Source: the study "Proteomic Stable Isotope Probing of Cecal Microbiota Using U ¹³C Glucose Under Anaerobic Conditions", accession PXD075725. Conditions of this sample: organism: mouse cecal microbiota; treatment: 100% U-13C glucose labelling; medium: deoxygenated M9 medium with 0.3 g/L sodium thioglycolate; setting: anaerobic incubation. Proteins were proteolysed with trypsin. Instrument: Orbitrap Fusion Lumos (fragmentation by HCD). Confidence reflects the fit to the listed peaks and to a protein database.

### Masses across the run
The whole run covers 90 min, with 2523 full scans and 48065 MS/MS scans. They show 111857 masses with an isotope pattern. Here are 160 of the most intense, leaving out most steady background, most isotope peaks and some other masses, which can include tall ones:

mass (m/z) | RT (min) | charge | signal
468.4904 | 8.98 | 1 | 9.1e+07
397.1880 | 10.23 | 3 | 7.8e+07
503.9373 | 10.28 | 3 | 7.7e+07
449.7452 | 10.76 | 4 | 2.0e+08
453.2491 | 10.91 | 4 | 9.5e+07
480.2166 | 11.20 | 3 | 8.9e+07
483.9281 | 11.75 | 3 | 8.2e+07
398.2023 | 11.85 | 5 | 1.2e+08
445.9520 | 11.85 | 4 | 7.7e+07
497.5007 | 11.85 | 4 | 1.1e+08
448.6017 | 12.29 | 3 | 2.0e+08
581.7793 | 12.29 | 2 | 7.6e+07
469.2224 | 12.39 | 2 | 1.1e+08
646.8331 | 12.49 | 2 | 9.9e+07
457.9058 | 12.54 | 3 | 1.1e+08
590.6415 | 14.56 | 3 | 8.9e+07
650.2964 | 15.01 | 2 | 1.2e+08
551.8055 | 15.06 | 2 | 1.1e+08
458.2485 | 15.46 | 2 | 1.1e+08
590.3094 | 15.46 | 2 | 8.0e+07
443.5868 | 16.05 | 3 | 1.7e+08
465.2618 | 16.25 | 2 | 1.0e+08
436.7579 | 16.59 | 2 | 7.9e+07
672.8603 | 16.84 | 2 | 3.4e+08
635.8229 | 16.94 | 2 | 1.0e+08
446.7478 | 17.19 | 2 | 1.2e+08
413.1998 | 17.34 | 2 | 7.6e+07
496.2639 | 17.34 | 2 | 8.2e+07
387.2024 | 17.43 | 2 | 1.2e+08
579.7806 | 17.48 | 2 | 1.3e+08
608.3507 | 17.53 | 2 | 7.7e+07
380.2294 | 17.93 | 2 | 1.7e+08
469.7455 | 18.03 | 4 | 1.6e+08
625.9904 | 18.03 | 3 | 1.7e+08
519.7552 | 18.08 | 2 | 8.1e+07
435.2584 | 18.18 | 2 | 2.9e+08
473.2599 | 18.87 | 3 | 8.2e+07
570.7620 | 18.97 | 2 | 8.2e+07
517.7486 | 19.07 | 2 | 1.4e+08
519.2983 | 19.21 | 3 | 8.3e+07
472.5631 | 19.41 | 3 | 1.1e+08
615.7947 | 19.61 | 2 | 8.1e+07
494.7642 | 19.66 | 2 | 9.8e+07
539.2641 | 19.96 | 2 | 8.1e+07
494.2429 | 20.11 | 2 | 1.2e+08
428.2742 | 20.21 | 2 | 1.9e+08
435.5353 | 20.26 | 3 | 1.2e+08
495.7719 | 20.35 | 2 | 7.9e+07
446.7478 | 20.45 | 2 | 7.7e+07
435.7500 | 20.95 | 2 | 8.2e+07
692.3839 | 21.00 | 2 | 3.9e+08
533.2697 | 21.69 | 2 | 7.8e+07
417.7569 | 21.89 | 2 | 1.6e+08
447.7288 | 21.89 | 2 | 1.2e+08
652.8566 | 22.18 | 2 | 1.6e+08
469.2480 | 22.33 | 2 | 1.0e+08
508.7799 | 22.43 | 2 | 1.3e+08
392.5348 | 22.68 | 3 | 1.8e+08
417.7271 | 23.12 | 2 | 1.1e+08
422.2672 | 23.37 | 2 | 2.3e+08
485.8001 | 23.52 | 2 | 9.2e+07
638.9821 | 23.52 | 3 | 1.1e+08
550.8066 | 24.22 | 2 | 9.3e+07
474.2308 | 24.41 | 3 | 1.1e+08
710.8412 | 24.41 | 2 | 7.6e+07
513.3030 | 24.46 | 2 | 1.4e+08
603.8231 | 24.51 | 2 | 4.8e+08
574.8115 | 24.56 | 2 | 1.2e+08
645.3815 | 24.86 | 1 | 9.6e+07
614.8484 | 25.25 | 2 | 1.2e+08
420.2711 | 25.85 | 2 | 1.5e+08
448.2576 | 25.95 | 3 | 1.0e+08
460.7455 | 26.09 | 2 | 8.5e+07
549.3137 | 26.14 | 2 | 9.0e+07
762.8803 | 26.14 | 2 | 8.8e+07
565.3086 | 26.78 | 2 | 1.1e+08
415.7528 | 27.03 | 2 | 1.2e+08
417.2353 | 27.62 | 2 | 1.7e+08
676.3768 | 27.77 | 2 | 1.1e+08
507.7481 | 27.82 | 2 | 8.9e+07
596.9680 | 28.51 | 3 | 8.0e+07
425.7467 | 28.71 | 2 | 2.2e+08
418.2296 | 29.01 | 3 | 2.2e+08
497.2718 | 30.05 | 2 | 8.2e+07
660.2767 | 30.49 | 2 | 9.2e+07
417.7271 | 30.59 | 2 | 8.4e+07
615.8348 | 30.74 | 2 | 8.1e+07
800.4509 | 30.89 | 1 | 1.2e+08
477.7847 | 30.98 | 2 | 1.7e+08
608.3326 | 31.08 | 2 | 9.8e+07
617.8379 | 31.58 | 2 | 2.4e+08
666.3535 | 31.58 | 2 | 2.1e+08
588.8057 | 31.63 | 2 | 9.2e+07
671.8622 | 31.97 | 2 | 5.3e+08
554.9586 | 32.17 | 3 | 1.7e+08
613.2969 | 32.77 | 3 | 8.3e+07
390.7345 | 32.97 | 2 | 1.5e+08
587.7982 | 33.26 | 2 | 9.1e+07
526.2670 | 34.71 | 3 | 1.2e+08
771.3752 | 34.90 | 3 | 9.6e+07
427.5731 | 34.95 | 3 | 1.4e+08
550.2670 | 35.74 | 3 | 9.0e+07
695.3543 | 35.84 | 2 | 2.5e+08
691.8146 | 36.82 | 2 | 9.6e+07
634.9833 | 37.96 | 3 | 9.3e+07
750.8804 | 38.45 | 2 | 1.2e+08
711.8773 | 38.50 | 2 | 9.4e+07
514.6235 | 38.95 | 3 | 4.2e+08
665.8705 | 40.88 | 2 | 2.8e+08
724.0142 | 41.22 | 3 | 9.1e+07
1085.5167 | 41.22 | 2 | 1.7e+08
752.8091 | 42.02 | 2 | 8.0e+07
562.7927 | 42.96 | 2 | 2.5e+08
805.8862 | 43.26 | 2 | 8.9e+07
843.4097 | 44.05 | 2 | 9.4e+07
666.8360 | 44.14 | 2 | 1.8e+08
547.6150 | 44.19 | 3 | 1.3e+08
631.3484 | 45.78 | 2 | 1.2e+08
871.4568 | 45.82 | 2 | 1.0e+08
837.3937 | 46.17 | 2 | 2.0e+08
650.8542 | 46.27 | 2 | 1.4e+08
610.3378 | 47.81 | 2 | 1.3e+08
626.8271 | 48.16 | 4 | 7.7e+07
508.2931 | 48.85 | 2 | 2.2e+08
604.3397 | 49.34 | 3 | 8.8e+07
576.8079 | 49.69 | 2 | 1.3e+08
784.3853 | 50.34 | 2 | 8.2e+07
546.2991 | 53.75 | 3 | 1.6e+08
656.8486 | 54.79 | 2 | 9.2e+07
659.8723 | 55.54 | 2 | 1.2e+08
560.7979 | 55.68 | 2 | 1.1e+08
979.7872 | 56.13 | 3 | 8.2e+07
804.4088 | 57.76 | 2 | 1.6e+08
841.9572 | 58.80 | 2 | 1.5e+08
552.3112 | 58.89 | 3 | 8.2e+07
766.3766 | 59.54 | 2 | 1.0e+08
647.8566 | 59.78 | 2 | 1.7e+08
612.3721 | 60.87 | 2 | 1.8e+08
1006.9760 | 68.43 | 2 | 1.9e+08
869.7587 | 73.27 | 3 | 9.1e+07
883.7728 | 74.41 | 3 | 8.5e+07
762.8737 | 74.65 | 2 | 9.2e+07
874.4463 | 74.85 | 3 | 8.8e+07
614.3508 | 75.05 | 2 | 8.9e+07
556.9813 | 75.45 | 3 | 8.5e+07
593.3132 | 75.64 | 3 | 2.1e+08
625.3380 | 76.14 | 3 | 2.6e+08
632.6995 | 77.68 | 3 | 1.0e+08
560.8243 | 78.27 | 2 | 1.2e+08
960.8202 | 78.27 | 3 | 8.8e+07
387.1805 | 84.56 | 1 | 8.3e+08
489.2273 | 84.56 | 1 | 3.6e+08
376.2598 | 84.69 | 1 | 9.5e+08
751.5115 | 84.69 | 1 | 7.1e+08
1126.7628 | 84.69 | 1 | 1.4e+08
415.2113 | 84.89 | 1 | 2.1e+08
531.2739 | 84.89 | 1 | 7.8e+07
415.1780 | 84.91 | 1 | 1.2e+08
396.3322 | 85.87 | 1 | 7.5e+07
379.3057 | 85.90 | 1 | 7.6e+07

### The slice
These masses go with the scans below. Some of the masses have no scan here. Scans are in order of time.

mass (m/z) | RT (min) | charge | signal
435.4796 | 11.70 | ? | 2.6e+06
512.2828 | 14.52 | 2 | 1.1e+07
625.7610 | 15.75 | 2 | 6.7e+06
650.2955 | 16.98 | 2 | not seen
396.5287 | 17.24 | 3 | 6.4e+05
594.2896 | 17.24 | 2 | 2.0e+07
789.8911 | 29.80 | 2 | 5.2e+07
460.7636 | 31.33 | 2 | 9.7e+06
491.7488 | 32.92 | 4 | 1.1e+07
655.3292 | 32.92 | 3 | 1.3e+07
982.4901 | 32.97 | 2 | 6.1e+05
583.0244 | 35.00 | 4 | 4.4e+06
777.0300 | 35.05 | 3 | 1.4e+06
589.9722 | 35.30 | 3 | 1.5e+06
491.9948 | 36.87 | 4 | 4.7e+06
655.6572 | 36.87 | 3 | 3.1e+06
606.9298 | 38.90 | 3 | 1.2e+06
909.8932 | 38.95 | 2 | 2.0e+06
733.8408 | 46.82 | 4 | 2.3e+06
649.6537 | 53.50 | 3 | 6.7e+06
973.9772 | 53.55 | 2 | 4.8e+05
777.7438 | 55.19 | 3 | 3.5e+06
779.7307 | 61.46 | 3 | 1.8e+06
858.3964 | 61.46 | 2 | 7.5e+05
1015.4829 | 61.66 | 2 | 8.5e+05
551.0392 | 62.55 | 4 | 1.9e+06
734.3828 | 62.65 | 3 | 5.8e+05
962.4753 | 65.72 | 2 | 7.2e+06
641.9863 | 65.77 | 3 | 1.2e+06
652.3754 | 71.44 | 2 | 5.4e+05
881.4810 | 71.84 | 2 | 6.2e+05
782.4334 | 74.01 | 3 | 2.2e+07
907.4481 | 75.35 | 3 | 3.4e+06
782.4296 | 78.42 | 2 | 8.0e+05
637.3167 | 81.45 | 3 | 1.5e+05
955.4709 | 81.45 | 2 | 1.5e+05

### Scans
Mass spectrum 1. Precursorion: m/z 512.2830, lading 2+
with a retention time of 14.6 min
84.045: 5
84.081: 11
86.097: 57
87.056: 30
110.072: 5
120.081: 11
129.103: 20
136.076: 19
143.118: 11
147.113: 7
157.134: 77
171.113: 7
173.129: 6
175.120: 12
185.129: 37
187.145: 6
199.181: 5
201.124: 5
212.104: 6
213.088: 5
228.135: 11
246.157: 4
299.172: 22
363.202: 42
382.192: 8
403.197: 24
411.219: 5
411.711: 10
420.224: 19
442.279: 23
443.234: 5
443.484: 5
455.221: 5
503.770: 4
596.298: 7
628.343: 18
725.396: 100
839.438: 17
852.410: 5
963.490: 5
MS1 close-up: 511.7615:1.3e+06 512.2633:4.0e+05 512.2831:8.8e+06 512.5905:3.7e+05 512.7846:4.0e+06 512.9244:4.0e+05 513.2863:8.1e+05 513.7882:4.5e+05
Assignments: 86.097: immonium L/I; 87.056: immonium N; 143.118: VA-CO internal; 157.134: a2; 171.113: VA internal; 175.120: y1; 185.129: b2; 212.104: NP internal; 213.088: PD internal; 228.135: LN internal; 246.157: y2; 299.172: b3; 363.202: y7^2; 411.219: y8-H2O^2; 411.711: y8-NH3^2; 420.224: y8^2; 442.279: y4; 503.770: precursor-NH3^2; 628.343: y6; 725.396: y7; 839.438: y8
Sequences that fit:
1. ALNPDAPVAR [confident, 99%]

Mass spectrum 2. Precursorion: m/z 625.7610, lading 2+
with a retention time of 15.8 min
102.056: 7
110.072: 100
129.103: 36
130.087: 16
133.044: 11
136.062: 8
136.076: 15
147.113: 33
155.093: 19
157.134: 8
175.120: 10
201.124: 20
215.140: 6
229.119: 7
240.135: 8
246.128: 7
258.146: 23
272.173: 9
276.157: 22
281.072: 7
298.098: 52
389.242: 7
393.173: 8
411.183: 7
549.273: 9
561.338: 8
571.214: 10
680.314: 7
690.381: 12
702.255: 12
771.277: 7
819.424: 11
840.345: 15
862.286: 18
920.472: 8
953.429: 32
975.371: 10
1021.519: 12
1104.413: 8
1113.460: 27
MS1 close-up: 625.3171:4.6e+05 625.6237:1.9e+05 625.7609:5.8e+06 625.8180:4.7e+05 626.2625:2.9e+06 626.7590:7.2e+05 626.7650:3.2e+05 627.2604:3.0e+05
Assignments: 102.056: immonium E; 110.072: immonium H; 129.103: y1-H2O; 130.087: y1-NH3; 133.044: immonium C(cam); 147.113: y1; 258.146: y2-H2O; 276.157: y2; 298.098: b2; 389.242: y3; 393.173: b3-H2O; 411.183: b3; 549.273: y4; 571.214: b4; 680.314: y5; 702.255: b5; 840.345: y6; 862.286: b6; 953.429: y7; 975.371: b7; 1104.413: b8; 1113.460: y8
Sequences that fit:
1. HC(cam)LC(cam)MC(cam)IEK [confident, 99%]

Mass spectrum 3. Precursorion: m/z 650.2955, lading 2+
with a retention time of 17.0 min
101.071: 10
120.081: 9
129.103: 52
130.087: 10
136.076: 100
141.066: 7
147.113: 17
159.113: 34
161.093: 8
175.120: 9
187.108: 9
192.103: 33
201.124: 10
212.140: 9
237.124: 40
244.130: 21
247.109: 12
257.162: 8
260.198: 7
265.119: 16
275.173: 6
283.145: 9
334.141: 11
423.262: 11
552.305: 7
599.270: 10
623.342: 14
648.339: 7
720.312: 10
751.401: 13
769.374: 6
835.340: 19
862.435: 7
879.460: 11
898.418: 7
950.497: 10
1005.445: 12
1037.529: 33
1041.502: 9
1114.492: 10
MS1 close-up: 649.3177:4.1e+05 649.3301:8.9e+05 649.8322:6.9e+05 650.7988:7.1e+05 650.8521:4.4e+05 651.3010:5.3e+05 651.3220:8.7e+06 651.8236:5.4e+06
Assignments: 101.071: a2; 136.076: immonium Y; 175.120: y1; 720.312: y6; 835.340: y7; 1005.445: y9
Sequences that fit:
1. AGYGLDEC(cam)NAAR selected as M+3 [likely, 70%]

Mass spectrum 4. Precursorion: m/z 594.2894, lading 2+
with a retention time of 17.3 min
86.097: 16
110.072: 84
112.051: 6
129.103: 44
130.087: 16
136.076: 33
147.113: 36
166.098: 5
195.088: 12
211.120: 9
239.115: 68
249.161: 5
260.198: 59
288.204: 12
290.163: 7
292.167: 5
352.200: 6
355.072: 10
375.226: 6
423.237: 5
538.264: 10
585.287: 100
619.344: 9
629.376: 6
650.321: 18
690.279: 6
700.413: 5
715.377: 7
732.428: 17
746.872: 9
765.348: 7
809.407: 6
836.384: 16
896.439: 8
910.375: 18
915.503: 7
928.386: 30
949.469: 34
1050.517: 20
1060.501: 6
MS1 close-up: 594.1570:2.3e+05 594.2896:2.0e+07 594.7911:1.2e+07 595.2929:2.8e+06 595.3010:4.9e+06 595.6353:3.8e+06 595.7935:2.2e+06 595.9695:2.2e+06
Assignments: 86.097: immonium L/I; 110.072: immonium H; 129.103: y1-H2O; 130.087: y1-NH3; 147.113: y1; 211.120: a2; 239.115: b2; 260.198: y2; 352.200: b3; 375.226: y3; 423.237: b4; 538.264: b5; 585.287: precursor-H2O^2; 650.321: y6; 765.348: y7; 836.384: y8; 910.375: b9-H2O; 928.386: b9; 949.469: y9; 1050.517: y10
Sequences that fit:
1. HTLADSGMDIK [confident, 99%]

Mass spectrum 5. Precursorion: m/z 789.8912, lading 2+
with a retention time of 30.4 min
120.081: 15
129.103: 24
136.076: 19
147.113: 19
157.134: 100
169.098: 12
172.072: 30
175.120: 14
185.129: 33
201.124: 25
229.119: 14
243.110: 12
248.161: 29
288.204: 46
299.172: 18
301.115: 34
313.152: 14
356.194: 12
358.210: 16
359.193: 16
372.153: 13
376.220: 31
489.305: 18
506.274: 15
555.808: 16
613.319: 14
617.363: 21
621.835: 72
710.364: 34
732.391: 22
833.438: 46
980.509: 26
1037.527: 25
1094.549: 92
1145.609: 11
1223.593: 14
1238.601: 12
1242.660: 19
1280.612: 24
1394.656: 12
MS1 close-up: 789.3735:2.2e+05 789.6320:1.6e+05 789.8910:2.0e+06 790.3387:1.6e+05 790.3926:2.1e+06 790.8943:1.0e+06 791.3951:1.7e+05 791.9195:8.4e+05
Assignments: nothing assigned
Sequences that fit: no reliable match

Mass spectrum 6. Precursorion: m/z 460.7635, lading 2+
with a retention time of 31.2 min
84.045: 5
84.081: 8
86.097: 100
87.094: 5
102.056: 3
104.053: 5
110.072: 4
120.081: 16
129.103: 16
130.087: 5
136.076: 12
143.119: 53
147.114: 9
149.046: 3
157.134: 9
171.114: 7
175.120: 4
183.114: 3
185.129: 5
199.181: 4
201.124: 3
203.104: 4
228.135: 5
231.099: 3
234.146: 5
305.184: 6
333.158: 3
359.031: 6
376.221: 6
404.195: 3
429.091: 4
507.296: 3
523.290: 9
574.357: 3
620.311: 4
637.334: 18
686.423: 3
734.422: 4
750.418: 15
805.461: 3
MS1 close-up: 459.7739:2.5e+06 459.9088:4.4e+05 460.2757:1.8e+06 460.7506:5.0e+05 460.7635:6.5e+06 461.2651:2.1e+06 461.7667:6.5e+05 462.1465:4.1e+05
Assignments: 84.081: immonium K-NH3; 86.097: immonium L/I; 120.081: immonium F; 129.103: y1-H2O; 130.087: y1-NH3; 143.119: a2; 147.114: y1; 171.114: b2; 228.135: IN internal; 234.146: y2; 305.184: y3; 333.158: NFA internal; 376.221: y4; 404.195: NFAA internal; 523.290: y5; 620.311: y6-NH3; 637.334: y6; 750.418: y7
Sequences that fit:
1. GIINFAASK [confident, 99%]

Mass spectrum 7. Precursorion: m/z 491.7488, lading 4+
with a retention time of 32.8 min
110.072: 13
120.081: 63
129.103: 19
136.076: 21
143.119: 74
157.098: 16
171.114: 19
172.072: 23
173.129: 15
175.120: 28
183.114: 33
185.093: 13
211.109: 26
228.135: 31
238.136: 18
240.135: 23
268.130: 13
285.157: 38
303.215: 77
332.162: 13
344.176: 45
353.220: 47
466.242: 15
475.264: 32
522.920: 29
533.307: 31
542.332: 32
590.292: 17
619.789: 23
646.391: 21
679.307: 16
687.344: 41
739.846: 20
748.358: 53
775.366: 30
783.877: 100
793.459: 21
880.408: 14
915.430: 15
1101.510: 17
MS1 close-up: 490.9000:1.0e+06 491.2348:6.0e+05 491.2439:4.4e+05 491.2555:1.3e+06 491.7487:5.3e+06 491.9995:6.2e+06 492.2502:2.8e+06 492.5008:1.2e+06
Assignments: 110.072: immonium H; 143.119: GL-CO internal; 171.114: GL internal; 172.072: NG internal; 175.120: y1; 211.109: b2-NH3; 228.135: b2; 238.136: y4^2; 268.130: b3-NH3; 285.157: b3; 303.215: y2; 344.176: y6^2; 475.264: y4; 522.920: y14^3; 590.292: y5; 619.789: y10^2; 687.344: y6; 739.846: y13-NH3^2; 748.358: y13^2; 775.366: y14-NH3^2; 783.877: y14^2; 915.430: y8; 1101.510: y9
Sequences that fit:
1. LNGLAGSLHWNNPDGDKR [confident, 99%]

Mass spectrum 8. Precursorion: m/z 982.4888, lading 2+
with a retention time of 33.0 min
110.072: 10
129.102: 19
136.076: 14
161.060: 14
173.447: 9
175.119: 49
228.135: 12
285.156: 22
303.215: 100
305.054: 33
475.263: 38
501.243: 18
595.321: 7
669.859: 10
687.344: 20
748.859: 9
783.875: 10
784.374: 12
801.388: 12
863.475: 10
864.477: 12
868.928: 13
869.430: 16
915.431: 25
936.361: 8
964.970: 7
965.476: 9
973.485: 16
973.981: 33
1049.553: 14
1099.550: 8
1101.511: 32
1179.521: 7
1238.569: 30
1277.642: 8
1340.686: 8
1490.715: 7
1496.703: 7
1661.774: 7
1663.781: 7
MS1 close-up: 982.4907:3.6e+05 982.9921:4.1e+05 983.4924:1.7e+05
Same neutral mass as scan 7, at another charge and at about the same time. Shared peaks include that scan's b3, y1, y2, y4, y6, y8, y9 and y14^2.
Assignments: 110.072: immonium H; 175.119: y1; 228.135: b2; 285.156: b3; 303.215: y2; 475.263: y4; 595.321: b7-H2O; 687.344: y6; 783.875: y14^2; 784.374: y14^2 iso1; 801.388: y7; 863.475: b9; 868.928: y16^2; 869.430: y16^2 iso1; 915.431: y8; 973.485: precursor-H2O^2; 973.981: precursor-NH3^2; 1049.553: b10; 1101.511: y9; 1238.569: y10; 1277.642: b12; 1661.774: b16
Sequences that fit:
1. LNGLAGSLHWNNPDGDKR [confident, 99%]

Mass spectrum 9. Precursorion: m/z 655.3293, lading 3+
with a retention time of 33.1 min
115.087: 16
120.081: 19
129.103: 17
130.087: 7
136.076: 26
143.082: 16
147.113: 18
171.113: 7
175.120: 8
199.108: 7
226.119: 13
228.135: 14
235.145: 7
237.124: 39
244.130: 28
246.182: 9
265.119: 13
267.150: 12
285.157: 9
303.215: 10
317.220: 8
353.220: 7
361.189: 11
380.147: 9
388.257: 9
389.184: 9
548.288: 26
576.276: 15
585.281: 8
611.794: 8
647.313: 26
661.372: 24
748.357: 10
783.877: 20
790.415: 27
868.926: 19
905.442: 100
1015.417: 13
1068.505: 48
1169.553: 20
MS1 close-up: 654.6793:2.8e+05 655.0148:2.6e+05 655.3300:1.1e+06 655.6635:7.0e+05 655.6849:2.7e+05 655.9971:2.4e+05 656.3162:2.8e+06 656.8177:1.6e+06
The same neutral mass as scan 7, at another charge and at about the same time. Recurring here: scan 7's b2, b3, y1, y2, y13^2 and y14^2.
Assignments: 175.120: y1; 228.135: b2; 285.157: b3; 303.215: y2; 748.357: y13^2; 783.877: y14^2; 868.926: y16^2
Sequences that fit:
1. LNGLAGSLHWNNPDGDKR [probable, 90%]

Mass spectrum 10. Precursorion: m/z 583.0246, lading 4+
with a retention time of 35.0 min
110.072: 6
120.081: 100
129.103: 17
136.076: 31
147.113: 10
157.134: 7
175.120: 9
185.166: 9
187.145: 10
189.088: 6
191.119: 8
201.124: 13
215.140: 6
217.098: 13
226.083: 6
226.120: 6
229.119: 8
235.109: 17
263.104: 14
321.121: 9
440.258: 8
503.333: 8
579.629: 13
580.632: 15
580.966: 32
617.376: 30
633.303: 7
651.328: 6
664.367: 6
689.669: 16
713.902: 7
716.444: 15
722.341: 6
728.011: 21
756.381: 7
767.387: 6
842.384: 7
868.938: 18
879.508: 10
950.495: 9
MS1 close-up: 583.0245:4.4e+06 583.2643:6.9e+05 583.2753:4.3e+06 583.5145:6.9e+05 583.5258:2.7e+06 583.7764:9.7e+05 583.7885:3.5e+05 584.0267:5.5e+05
Assignments: 120.081: immonium F; 136.076: immonium Y; 175.120: y1; 201.124: SI internal; 226.120: PQ internal; 235.109: a2; 263.104: b2; 440.258: y7^2; 503.333: y4; 579.629: y14^3; 617.376: y5; 651.328: y16^3; 689.669: y17^3; 716.444: y6; 728.011: y18^3; 756.381: y12^2; 868.938: y14^2; 879.508: y7
Sequences that fit:
1. FDDTNPQKEDMEYVNSIKR [confident, 99%]

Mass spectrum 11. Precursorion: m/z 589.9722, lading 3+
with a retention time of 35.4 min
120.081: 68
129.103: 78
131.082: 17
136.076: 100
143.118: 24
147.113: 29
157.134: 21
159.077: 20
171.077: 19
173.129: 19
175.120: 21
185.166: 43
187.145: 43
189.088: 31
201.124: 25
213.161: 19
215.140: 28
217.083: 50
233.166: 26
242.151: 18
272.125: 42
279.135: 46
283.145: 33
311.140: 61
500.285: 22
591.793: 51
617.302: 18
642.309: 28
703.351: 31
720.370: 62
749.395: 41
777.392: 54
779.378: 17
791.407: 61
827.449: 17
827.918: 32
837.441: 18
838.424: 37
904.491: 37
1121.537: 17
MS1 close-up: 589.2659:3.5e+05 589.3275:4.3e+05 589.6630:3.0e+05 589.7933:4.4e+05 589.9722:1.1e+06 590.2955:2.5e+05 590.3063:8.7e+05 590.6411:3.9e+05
Assignments: 129.103: y1-H2O; 136.076: immonium Y; 147.113: y1; 187.145: a2; 215.140: b2; 777.392: y14^2; 827.918: y15^2; 1121.537: y10
Sequences that fit:
1. ITGYLVGTTDRWNSGK [probable, 85%]

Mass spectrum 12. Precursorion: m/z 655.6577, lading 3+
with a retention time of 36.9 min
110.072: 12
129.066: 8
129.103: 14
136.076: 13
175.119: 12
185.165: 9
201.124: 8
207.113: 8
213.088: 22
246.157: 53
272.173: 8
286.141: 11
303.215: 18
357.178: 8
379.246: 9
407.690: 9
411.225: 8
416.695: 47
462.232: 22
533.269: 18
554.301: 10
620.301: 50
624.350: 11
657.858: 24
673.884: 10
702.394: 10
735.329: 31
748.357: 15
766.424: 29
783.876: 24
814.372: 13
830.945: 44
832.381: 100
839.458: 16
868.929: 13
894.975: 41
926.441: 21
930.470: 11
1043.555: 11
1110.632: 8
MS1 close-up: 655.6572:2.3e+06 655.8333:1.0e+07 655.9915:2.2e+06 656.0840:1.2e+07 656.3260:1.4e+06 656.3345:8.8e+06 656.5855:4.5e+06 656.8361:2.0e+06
Relative to scan 7, this peptide measures about 0.99 Da heavier. Shared peaks include scan 7's y1, y2, y13^2 and y14^2. Moved by the same mass: that scan's b3 to 286.141.
Assignments: 110.072: immonium H; 175.119: y1; 201.124: a2; 286.141: b3; 303.215: y2; 748.357: y13^2; 783.876: y14^2; 868.929: y16^2; 926.441: y17^2
Sequences that fit:
1. LN(deam)GLAGSLHWNNPDGDKR [probable, 90%]

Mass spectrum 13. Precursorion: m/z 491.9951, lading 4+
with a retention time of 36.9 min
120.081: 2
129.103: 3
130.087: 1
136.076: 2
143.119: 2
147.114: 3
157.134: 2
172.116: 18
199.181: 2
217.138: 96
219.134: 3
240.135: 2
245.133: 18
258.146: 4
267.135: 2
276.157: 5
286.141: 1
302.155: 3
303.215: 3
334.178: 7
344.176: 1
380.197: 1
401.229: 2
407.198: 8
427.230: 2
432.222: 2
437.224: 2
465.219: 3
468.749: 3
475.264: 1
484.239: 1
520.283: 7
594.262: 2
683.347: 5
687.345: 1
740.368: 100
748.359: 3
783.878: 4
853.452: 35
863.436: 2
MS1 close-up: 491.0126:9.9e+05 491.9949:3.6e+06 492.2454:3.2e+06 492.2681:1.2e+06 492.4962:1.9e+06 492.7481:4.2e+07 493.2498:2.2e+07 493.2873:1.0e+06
Same neutral mass as scan 12, in a different charge state and at about the same time. Recurring here: that scan's b3, y2, y13^2 and y14^2.
Assignments: 258.146: a3; 286.141: b3; 303.215: y2; 344.176: y6^2; 475.264: y4; 687.345: y6; 748.359: y13^2; 783.878: y14^2
Sequences that fit:
1. LN(deam)GLAGSLHWNNPDGDKR [likely, 70%]

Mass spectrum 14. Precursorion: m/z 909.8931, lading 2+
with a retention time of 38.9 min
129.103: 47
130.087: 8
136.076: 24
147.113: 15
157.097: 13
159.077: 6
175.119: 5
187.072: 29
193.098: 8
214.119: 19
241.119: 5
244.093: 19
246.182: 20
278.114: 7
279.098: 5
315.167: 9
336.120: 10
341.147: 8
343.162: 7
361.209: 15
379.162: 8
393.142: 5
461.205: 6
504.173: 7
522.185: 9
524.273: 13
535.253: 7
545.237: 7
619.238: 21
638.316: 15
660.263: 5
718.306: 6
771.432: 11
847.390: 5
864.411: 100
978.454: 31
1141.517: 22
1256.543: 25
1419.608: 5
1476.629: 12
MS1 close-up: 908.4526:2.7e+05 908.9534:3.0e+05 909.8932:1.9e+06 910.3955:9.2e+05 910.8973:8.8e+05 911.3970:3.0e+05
Assignments: 129.103: a2; 130.087: y1-NH3; 136.076: immonium Y; 147.113: y1; 157.097: b2; 159.077: GE-CO internal; 187.072: GE internal; 214.119: b3; 244.093: EN internal; 246.182: y2; 278.114: YN internal; 279.098: YD internal; 315.167: a4; 336.120: GYD internal; 341.147: NPE internal; 343.162: b4; 361.209: y3; 393.142: DYN internal; 522.185: ENYD internal; 524.273: y4; 545.237: b6-H2O; 619.238: PENYD internal; 638.316: y5; 660.263: b7-H2O; 718.306: PENYDV internal; 847.390: y7-NH3; 864.411: y7; 978.454: y8; 1141.517: y9; 1256.543: y10; 1419.608: y11; 1476.629: y12
Sequences that fit:
1. GVGEGYDYNPENYDVK [confident, 99%]

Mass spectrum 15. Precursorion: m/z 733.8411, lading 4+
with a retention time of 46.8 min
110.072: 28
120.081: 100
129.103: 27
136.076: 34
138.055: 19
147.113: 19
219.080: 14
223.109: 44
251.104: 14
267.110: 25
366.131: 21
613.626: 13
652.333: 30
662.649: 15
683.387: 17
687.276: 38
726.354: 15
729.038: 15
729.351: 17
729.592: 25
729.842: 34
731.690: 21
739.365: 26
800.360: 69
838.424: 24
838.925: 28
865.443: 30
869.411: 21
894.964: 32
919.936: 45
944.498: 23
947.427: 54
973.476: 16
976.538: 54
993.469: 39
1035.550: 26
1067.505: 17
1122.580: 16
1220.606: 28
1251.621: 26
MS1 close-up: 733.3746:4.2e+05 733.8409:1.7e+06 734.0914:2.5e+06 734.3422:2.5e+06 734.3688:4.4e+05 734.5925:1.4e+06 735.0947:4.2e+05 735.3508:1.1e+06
Assignments: 110.072: immonium H; 120.081: immonium F; 129.103: y1-H2O; 136.076: immonium Y; 147.113: y1; 223.109: YS-CO internal; 251.104: YS internal; 267.110: b2; 613.626: y16^3; 652.333: y6; 662.649: y17^3; 687.276: b6; 729.592: precursor-NH3^4; 729.842: precursor-NH3^4 iso1; 739.365: y7; 800.360: b7; 869.411: y15^2; 919.936: y16^2; 947.427: b8; 973.476: y9; 993.469: y17^2
Sequences that fit:
1. HEAYGELFFTEETKYNPHSPYSASK [probable, 90%]

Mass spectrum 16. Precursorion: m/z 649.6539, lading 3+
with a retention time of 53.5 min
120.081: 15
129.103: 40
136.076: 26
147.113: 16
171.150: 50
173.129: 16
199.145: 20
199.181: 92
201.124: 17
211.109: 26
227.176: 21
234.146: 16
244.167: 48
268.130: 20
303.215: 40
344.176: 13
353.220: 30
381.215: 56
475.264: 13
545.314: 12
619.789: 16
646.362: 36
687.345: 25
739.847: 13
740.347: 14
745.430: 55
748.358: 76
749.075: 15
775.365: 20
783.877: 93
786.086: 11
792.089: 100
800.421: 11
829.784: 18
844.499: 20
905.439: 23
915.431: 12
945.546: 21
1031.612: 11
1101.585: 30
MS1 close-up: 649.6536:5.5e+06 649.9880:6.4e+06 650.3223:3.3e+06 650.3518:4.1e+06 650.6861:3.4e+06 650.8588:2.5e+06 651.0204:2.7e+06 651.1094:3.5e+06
Relative to scan 8, the neutral mass is about 17.02 Da lighter. Recurring here: scan 8's y2, y4, y6, y8 and y14^2. Moved by the same mass: that scan's b2 to 211.109, b3 to 268.130.
Assignments: 211.109: b2; 268.130: b3; 303.215: y2; 344.176: y6^2; 353.220: a4; 381.215: b4; 475.264: y4; 619.789: y10^2; 687.345: y6; 739.847: y13-NH3^2; 740.347: y13-NH3^2 iso1; 748.358: y13^2; 775.365: y14-NH3^2; 783.877: y14^2; 915.431: y8
Sequences that fit:
1. LN(-nh3)GLAGSLHWNNPDGDKR [likely, 70%]

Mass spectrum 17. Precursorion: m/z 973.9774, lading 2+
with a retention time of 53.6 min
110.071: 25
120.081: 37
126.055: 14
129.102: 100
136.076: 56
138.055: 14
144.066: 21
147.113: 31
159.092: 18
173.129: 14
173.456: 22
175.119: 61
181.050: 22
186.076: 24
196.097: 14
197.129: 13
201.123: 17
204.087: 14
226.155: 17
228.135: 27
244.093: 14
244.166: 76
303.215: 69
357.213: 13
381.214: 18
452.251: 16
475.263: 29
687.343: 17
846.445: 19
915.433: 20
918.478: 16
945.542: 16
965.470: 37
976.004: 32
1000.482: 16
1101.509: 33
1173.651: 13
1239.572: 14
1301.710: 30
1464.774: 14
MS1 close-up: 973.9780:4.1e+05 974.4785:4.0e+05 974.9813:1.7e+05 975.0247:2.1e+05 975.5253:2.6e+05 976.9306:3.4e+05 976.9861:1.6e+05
Assignments: nothing assigned
Sequences that fit: no confident match

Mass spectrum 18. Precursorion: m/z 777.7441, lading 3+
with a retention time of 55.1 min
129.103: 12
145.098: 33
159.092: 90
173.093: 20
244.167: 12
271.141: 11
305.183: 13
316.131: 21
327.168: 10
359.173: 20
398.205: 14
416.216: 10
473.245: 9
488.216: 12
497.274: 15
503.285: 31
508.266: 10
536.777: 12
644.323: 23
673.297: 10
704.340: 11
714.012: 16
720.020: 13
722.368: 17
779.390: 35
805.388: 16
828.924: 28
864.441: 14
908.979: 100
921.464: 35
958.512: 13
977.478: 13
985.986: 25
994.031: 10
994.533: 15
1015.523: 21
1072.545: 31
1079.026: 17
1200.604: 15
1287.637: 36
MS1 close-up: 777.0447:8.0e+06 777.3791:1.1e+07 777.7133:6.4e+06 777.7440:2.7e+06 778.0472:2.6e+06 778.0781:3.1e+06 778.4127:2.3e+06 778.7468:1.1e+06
Assignments: 129.103: y1-H2O; 327.168: b4-H2O; 398.205: b5-H2O; 416.216: b5; 497.274: b6-H2O; 503.285: y5; 908.979: y17^2; 958.512: y18^2; 994.031: y19^2; 994.533: y19^2 iso1
Sequences that fit:
1. GTSVAVPTDIDGNFNLKVPASTK [possible, 60%]
Likely interfering peptide: TAWENAVNGVSGAGPITHFDASK [z=3] - 173.093: b2; 305.183: y3; 359.173: b3; 488.216: b4; 673.297: b6; 704.340: y6; 805.388: y7; 1015.523: y9; 1072.545: y10; 1200.604: y12; 1287.637: y13

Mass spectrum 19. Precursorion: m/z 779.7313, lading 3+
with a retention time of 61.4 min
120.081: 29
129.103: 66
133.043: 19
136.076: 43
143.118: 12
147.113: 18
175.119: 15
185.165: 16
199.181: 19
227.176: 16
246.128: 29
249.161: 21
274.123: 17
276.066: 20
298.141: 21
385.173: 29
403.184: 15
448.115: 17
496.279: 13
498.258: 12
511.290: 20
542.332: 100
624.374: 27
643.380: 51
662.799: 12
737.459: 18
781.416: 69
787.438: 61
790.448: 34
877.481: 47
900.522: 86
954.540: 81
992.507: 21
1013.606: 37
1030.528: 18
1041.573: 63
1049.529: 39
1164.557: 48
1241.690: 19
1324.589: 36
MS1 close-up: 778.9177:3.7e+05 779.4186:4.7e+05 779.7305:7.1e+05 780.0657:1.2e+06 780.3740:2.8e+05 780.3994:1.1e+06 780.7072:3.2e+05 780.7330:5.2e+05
Assignments: 120.081: immonium F; 129.103: y1-H2O; 133.043: immonium C(cam); 136.076: immonium Y; 147.113: y1; 199.181: II-CO internal; 227.176: II internal; 246.128: IC(cam)-CO internal; 249.161: a2; 274.123: IC(cam) internal; 276.066: C(cam)D internal; 448.115: C(cam)DGD internal; 496.279: PDGII internal; 542.332: y5; 643.380: y6; 662.799: y12^2; 787.438: b7; 790.448: y7; 877.481: y8; 900.522: b8; 992.507: y9; 1013.606: b9; 1049.529: y10; 1164.557: y11; 1324.589: y12
Sequences that fit:
1. YLKPDGIIIC(cam)DGDSFTPANLK [confident, 99%]
Likely interfering peptide: DSISLSPEQLAQLR [z=2] - 175.119: y1; 403.184: b4; 954.540: y8; 1041.573: y9; 1241.690: y11

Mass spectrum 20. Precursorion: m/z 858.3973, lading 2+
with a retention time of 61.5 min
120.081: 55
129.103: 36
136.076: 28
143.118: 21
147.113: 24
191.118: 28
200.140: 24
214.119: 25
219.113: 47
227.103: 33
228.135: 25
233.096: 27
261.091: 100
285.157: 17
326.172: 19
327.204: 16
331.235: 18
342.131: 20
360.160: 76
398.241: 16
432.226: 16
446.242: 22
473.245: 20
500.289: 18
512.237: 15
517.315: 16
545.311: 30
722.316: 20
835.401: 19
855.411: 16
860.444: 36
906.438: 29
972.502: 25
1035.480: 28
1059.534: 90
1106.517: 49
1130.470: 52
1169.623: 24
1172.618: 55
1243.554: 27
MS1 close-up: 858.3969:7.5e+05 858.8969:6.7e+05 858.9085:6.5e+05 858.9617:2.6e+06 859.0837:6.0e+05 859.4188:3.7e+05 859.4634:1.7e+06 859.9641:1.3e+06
Assignments: nothing assigned
Sequences that fit: not identified

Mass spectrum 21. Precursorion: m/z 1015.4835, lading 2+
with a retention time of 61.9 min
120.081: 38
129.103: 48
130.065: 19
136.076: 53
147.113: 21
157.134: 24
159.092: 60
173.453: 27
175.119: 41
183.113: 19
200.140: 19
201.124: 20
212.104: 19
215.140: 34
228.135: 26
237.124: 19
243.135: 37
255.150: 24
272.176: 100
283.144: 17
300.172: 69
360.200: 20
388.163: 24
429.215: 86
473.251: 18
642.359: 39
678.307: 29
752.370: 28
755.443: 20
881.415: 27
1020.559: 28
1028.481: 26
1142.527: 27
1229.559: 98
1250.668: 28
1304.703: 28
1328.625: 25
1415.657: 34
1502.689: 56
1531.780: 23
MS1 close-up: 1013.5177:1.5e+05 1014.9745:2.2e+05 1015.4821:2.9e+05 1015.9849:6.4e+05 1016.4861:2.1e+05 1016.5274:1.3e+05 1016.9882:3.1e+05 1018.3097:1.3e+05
Assignments: 120.081: immonium F; 136.076: immonium Y; 159.092: immonium W; 175.119: y1; 215.140: LE-CO internal; 243.135: LE internal; 272.176: a2; 300.172: b2; 360.200: y3; 429.215: b3; 752.370: y6; 881.415: y7; 1028.481: y8; 1142.527: y9; 1229.559: y10; 1328.625: y11; 1415.657: y12; 1502.689: y13
Sequences that fit:
1. WLEVSSVSNFETYQANR [confident, 99%]

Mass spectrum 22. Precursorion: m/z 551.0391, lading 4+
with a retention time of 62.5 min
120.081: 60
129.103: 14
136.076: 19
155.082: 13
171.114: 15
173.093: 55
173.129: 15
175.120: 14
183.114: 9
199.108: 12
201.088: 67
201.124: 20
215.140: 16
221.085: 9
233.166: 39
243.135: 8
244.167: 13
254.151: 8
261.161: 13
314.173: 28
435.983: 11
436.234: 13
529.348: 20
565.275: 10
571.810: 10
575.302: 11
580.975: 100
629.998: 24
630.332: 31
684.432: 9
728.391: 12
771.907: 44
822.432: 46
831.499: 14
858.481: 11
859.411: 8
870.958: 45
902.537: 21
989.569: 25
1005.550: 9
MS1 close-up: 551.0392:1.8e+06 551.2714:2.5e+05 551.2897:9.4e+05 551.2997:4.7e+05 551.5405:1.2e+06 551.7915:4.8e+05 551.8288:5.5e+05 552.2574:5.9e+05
Assignments: 120.081: immonium F; 171.114: PT-CO internal; 173.093: a2; 175.120: y1; 199.108: PT internal; 201.088: b2; 215.140: EI-CO internal; 233.166: IF-CO internal; 243.135: EI internal; 261.161: IF internal; 314.173: b3; 571.810: y9^2; 580.975: y15^3; 629.998: y16^3; 630.332: y16^3 iso1; 728.391: y12^2; 771.907: y13^2; 822.432: y14^2; 858.481: y7; 870.958: y15^2; 1005.550: y8
Sequences that fit:
1. AEIFPTSALEHFNVDNLKR [confident, 99%]
Likely interfering peptide: ISAFDVILPK [z=2] - 201.124: b2; 244.167: y2; 684.432: y6; 831.499: y7; 902.537: y8; 989.569: y9

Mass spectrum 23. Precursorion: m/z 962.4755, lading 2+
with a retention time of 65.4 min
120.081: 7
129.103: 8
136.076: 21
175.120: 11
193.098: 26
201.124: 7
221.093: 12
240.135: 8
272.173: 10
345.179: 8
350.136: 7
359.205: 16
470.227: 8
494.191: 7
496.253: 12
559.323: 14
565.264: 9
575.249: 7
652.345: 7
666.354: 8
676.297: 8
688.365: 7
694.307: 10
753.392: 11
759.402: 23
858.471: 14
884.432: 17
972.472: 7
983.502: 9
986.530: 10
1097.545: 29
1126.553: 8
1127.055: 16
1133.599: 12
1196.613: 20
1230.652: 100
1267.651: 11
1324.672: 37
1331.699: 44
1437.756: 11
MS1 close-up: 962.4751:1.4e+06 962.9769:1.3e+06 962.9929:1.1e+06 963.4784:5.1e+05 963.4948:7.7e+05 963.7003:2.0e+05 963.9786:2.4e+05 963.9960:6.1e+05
Assignments: 120.081: immonium F; 136.076: immonium Y; 175.120: y1; 193.098: a2; 201.124: VT internal; 221.093: b2; 272.173: y2; 345.179: SGVT internal; 350.136: b3; 359.205: y3; 494.191: b5; 559.323: y5; 575.249: b6-H2O; 666.354: y12^2; 676.297: b7-H2O; 688.365: y6; 694.307: b7; 759.402: y7; 858.471: y8; 986.530: y9; 1133.599: y10; 1230.652: y11; 1331.699: y12
Sequences that fit:
1. GYESGVTPFQVAESISPR [confident, 99%]
Likely interfering peptide: GTVTELGAVNVMTGVYTGR [z=2] - 496.253: y4; 652.345: y6; 753.392: y7; 884.432: y8; 983.502: y9; 1097.545: y10; 1196.613: y11; 1267.651: y12; 1324.672: y13; 1437.756: y14

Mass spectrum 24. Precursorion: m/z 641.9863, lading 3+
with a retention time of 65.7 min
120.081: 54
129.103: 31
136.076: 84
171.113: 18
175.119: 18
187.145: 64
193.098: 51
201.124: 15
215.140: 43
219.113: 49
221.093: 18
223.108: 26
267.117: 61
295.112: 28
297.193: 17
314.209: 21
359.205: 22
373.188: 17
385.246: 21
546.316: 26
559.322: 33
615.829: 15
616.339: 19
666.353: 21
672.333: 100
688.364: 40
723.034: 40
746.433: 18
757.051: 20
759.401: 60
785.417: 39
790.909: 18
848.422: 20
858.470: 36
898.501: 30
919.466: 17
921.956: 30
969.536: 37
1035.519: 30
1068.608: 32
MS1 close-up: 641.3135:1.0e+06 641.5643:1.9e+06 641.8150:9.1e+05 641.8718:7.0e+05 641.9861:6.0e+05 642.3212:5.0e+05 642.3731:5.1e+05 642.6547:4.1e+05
Same neutral mass as scan 23, in a different charge state and at about the same time. Shared peaks include scan 23's b2, y1, y3, y5, y6, y7, y8 and y12^2.
Assignments: 120.081: immonium F; 136.076: immonium Y; 175.119: y1; 193.098: a2; 221.093: b2; 359.205: y3; 373.188: PFQ internal; 559.322: y5; 615.829: y11^2; 666.353: y12^2; 672.333: PFQVAE internal; 688.364: y6; 759.401: y7; 858.470: y8
Sequences that fit:
1. GYESGVTPFQVAESISPR [confident, 99%]

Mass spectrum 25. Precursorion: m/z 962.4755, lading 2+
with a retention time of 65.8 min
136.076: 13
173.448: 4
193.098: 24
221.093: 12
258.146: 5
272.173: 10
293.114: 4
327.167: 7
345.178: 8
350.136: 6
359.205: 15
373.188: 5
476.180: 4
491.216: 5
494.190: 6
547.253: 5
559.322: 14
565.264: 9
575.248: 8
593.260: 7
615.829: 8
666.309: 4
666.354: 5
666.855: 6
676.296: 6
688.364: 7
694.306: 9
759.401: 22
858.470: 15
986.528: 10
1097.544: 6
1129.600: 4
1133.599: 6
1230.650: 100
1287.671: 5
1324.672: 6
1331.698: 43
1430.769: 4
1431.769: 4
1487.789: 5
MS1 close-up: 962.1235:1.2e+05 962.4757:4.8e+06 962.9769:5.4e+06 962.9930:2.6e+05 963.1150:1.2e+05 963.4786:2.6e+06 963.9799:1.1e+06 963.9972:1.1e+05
Same precursor as scan 23 and at about the same time. Shared peaks include that scan's y6, y7, y8, y9, y10, y11, y12 and y12^2.
Assignments: 136.076: immonium Y; 193.098: a2; 221.093: b2; 258.146: GVT internal; 272.173: y2; 293.114: YE internal; 345.178: SGVT internal; 350.136: b3; 359.205: y3; 373.188: PFQ internal; 476.180: b5-H2O; 494.190: b5; 559.322: y5; 565.264: a6; 575.248: b6-H2O; 593.260: b6; 615.829: y11^2; 666.309: a7; 666.354: y12^2; 666.855: y12^2 iso1; 676.296: b7-H2O; 688.364: y6; 694.306: b7; 759.401: y7; 858.470: y8; 986.528: y9; 1133.599: y10; 1230.650: y11; 1331.698: y12; 1430.769: y13; 1431.769: y13 iso1; 1487.789: y14
Sequences that fit:
1. GYESGVTPFQVAESISPR [confident, 99%]

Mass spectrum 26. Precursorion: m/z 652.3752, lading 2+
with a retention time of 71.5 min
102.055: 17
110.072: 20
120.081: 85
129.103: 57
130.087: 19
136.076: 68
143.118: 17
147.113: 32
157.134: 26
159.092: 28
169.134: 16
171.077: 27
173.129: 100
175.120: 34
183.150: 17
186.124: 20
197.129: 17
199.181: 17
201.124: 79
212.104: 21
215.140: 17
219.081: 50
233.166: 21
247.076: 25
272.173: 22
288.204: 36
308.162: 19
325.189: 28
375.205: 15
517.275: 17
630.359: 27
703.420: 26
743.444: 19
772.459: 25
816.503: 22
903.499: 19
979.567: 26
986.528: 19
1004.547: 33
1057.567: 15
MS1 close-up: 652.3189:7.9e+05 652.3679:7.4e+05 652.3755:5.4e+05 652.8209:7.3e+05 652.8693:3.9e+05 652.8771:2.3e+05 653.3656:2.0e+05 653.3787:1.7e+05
Assignments: 129.103: y1-H2O; 130.087: y1-NH3; 136.076: immonium Y; 147.113: y1; 212.104: b2; 308.162: b3-NH3; 325.189: b3; 703.420: y6; 816.503: y7; 979.567: y8
Sequences that fit:
1. NPLYLGC(cam)LLIK [confident, 99%]

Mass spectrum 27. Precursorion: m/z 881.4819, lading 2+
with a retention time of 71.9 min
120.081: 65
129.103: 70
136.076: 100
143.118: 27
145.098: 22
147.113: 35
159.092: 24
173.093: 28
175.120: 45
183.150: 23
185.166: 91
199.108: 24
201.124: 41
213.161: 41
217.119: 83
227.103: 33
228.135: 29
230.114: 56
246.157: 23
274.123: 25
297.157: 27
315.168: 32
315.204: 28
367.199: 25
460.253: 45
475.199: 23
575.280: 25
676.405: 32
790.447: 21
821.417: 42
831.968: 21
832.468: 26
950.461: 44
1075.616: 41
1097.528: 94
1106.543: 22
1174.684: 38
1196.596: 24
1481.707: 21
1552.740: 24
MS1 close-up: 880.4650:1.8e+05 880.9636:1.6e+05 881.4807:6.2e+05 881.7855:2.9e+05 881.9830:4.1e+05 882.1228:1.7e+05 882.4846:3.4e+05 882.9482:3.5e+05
Assignments: 129.103: y1-H2O; 136.076: immonium Y; 147.113: y1; 297.157: b3-H2O; 315.168: b3; 367.199: y3; 475.199: b4; 676.405: y6; 790.447: y7; 1075.616: y10; 1174.684: y11
Sequences that fit:
1. NSIC(cam)IVTALNPVIGYK [confident, 98%]

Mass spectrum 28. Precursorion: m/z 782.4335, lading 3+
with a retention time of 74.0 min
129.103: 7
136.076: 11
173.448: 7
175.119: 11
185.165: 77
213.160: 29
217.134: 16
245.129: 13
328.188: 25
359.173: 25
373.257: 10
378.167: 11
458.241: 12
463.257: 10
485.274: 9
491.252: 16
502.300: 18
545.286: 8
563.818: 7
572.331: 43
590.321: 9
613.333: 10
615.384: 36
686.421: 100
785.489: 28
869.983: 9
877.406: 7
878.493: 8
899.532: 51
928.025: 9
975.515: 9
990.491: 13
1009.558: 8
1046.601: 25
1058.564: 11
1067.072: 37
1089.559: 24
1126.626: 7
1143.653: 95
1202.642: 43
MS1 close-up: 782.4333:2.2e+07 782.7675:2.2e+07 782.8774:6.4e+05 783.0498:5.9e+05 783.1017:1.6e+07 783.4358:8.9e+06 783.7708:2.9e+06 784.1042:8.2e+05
Assignments: 136.076: immonium Y; 175.119: y1; 185.165: a2; 213.160: b2; 217.134: PF-CO internal; 245.129: PF internal; 328.188: b3; 359.173: PFN internal; 373.257: y3; 378.167: VDY internal; 458.241: PFNV internal; 463.257: a4; 485.274: y4-NH3; 491.252: b4; 502.300: y4; 545.286: b9^2; 563.818: y10-NH3^2; 572.331: y10^2; 590.321: b5; 615.384: y5; 686.421: y6; 785.489: y7; 869.983: y15-NH3^2; 878.493: y15^2; 899.532: y8; 928.025: y16^2; 975.515: b8; 1009.558: y17^2; 1046.601: y9; 1058.564: y18-NH3^2; 1067.072: y18^2; 1089.559: b9; 1126.626: y10-NH3; 1143.653: y10; 1202.642: b10
Sequences that fit:
1. LVDYVQKENLPFNVALEVVR [confident, 99%]

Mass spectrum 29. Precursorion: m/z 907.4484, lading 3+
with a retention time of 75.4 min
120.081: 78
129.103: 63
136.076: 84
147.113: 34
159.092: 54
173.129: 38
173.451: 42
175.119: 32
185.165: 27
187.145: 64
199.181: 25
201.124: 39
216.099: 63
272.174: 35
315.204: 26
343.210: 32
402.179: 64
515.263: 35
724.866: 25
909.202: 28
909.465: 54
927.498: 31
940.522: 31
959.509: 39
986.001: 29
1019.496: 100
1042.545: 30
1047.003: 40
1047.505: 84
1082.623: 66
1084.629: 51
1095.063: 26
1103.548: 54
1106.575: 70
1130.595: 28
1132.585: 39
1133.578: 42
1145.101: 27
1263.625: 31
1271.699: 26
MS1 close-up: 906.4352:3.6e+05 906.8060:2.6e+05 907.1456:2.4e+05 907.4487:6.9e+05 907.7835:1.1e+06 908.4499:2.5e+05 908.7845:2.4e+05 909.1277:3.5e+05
Assignments: 120.081: immonium F; 129.103: y1-H2O; 136.076: immonium Y; 147.113: y1; 159.092: immonium W; 216.099: b2; 402.179: b3; 515.263: b4; 1047.003: y22^2; 1047.505: y22^2 iso1; 1103.548: y23^2
Sequences that fit:
1. SQWIIGGDGASYDIGFGGLDHVIASGK [possible, 60%]

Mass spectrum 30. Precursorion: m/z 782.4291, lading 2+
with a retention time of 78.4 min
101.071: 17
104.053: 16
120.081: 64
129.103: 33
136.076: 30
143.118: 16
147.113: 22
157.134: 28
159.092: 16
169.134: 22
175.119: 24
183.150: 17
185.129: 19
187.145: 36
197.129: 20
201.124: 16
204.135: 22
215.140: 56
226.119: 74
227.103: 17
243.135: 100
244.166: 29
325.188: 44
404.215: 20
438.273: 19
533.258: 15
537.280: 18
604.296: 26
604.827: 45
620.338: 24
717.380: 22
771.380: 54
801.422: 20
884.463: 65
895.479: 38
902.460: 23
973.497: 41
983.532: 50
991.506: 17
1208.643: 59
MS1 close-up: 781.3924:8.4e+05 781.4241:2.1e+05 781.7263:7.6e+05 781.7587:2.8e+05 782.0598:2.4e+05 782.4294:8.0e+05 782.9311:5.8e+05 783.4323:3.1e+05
Assignments: 101.071: immonium Q; 120.081: immonium F; 175.119: y1; 201.124: LS internal; 215.140: a2; 226.119: PQ internal; 243.135: b2; 325.188: PQV internal; 438.273: LPQV internal; 537.280: y5; 604.827: y11^2; 717.380: y13-NH3^2; 771.380: y7; 884.463: y8; 983.532: y9; 1208.643: y11
Sequences that fit:
1. IELPQVLSFFGGTR [confident, 99%]

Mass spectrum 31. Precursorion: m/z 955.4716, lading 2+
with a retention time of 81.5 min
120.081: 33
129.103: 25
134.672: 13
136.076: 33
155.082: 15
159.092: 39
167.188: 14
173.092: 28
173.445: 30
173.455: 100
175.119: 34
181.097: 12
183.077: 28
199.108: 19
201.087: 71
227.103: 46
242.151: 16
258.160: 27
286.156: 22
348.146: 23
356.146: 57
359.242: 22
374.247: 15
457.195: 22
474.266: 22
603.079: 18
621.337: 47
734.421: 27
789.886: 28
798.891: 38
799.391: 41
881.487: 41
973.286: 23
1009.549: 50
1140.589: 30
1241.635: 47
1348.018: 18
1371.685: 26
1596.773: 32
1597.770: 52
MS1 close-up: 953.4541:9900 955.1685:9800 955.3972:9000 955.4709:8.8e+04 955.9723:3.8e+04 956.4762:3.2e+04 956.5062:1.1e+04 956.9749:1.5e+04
Assignments: 120.081: immonium F; 173.092: a2; 175.119: y1; 183.077: b2-H2O; 199.108: PE-CO internal; 201.087: b2; 227.103: PE internal; 356.146: PEE internal; 359.242: y3; 457.195: PEET internal; 474.266: y4; 621.337: y5; 734.421: y6; 789.886: y13-H2O^2; 798.891: y13^2; 799.391: y13^2 iso1; 881.487: y7; 1009.549: y8; 1140.589: y9; 1241.635: y10; 1596.773: y13; 1597.770: y13 iso1
Sequences that fit:
1. EAIPEETMQFIFDAIR [confident, 99%]

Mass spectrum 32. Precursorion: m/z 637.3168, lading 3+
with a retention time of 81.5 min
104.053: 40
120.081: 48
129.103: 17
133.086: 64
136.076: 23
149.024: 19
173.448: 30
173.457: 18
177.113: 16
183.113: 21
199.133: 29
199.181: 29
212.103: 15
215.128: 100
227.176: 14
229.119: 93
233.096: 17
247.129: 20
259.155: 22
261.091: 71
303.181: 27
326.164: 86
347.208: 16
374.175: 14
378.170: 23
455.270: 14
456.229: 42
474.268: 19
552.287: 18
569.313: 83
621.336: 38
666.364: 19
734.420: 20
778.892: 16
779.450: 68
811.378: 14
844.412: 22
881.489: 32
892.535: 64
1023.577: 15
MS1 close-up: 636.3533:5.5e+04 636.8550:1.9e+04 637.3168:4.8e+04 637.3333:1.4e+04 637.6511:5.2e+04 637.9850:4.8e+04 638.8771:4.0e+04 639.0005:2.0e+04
The same neutral mass as scan 31, in a different charge state and at about the same time. The peaks in common include that scan's y4, y5, y6 and y7.
Assignments: 104.053: immonium M; 120.081: immonium F; 474.268: y4; 621.336: y5; 734.420: y6; 881.489: y7
Sequences that fit:
1. EAIPEETMQFIFDAIR [probable, 90%]

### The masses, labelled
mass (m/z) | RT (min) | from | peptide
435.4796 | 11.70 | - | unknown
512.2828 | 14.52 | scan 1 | ALNPDAPVAR
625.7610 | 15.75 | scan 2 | HC(cam)LC(cam)MC(cam)IEK
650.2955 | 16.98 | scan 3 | AGYGLDEC(cam)NAAR selected as M+3 (uncertain)
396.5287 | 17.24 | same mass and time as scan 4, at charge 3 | HTLADSGMDIK
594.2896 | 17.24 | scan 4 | HTLADSGMDIK
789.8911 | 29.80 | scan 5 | unknown
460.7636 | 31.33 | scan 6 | GIINFAASK
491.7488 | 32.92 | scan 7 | LNGLAGSLHWNNPDGDKR
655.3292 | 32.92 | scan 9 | LNGLAGSLHWNNPDGDKR
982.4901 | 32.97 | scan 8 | LNGLAGSLHWNNPDGDKR
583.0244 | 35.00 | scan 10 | FDDTNPQKEDMEYVNSIKR
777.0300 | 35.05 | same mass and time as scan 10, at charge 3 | FDDTNPQKEDMEYVNSIKR
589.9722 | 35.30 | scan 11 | ITGYLVGTTDRWNSGK
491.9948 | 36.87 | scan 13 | LN(deam)GLAGSLHWNNPDGDKR (uncertain)
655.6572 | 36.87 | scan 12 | LN(deam)GLAGSLHWNNPDGDKR
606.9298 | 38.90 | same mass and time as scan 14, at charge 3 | GVGEGYDYNPENYDVK
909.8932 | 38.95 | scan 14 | GVGEGYDYNPENYDVK
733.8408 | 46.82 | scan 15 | HEAYGELFFTEETKYNPHSPYSASK
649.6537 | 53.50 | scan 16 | LN(-nh3)GLAGSLHWNNPDGDKR (uncertain)
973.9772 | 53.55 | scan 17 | unknown
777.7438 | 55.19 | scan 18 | GTSVAVPTDIDGNFNLKVPASTK (uncertain)
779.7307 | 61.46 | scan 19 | YLKPDGIIIC(cam)DGDSFTPANLK
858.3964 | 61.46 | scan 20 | unknown
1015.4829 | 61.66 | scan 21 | WLEVSSVSNFETYQANR
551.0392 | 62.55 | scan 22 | AEIFPTSALEHFNVDNLKR
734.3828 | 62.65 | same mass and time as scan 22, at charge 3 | AEIFPTSALEHFNVDNLKR
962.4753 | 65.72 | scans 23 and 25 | GYESGVTPFQVAESISPR
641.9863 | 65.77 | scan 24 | GYESGVTPFQVAESISPR
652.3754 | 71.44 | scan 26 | NPLYLGC(cam)LLIK
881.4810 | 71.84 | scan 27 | NSIC(cam)IVTALNPVIGYK
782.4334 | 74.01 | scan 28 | LVDYVQKENLPFNVALEVVR
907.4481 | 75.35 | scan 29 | SQWIIGGDGASYDIGFGGLDHVIASGK (uncertain)
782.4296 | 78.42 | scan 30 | IELPQVLSFFGGTR
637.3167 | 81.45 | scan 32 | EAIPEETMQFIFDAIR
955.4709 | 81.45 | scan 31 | EAIPEETMQFIFDAIR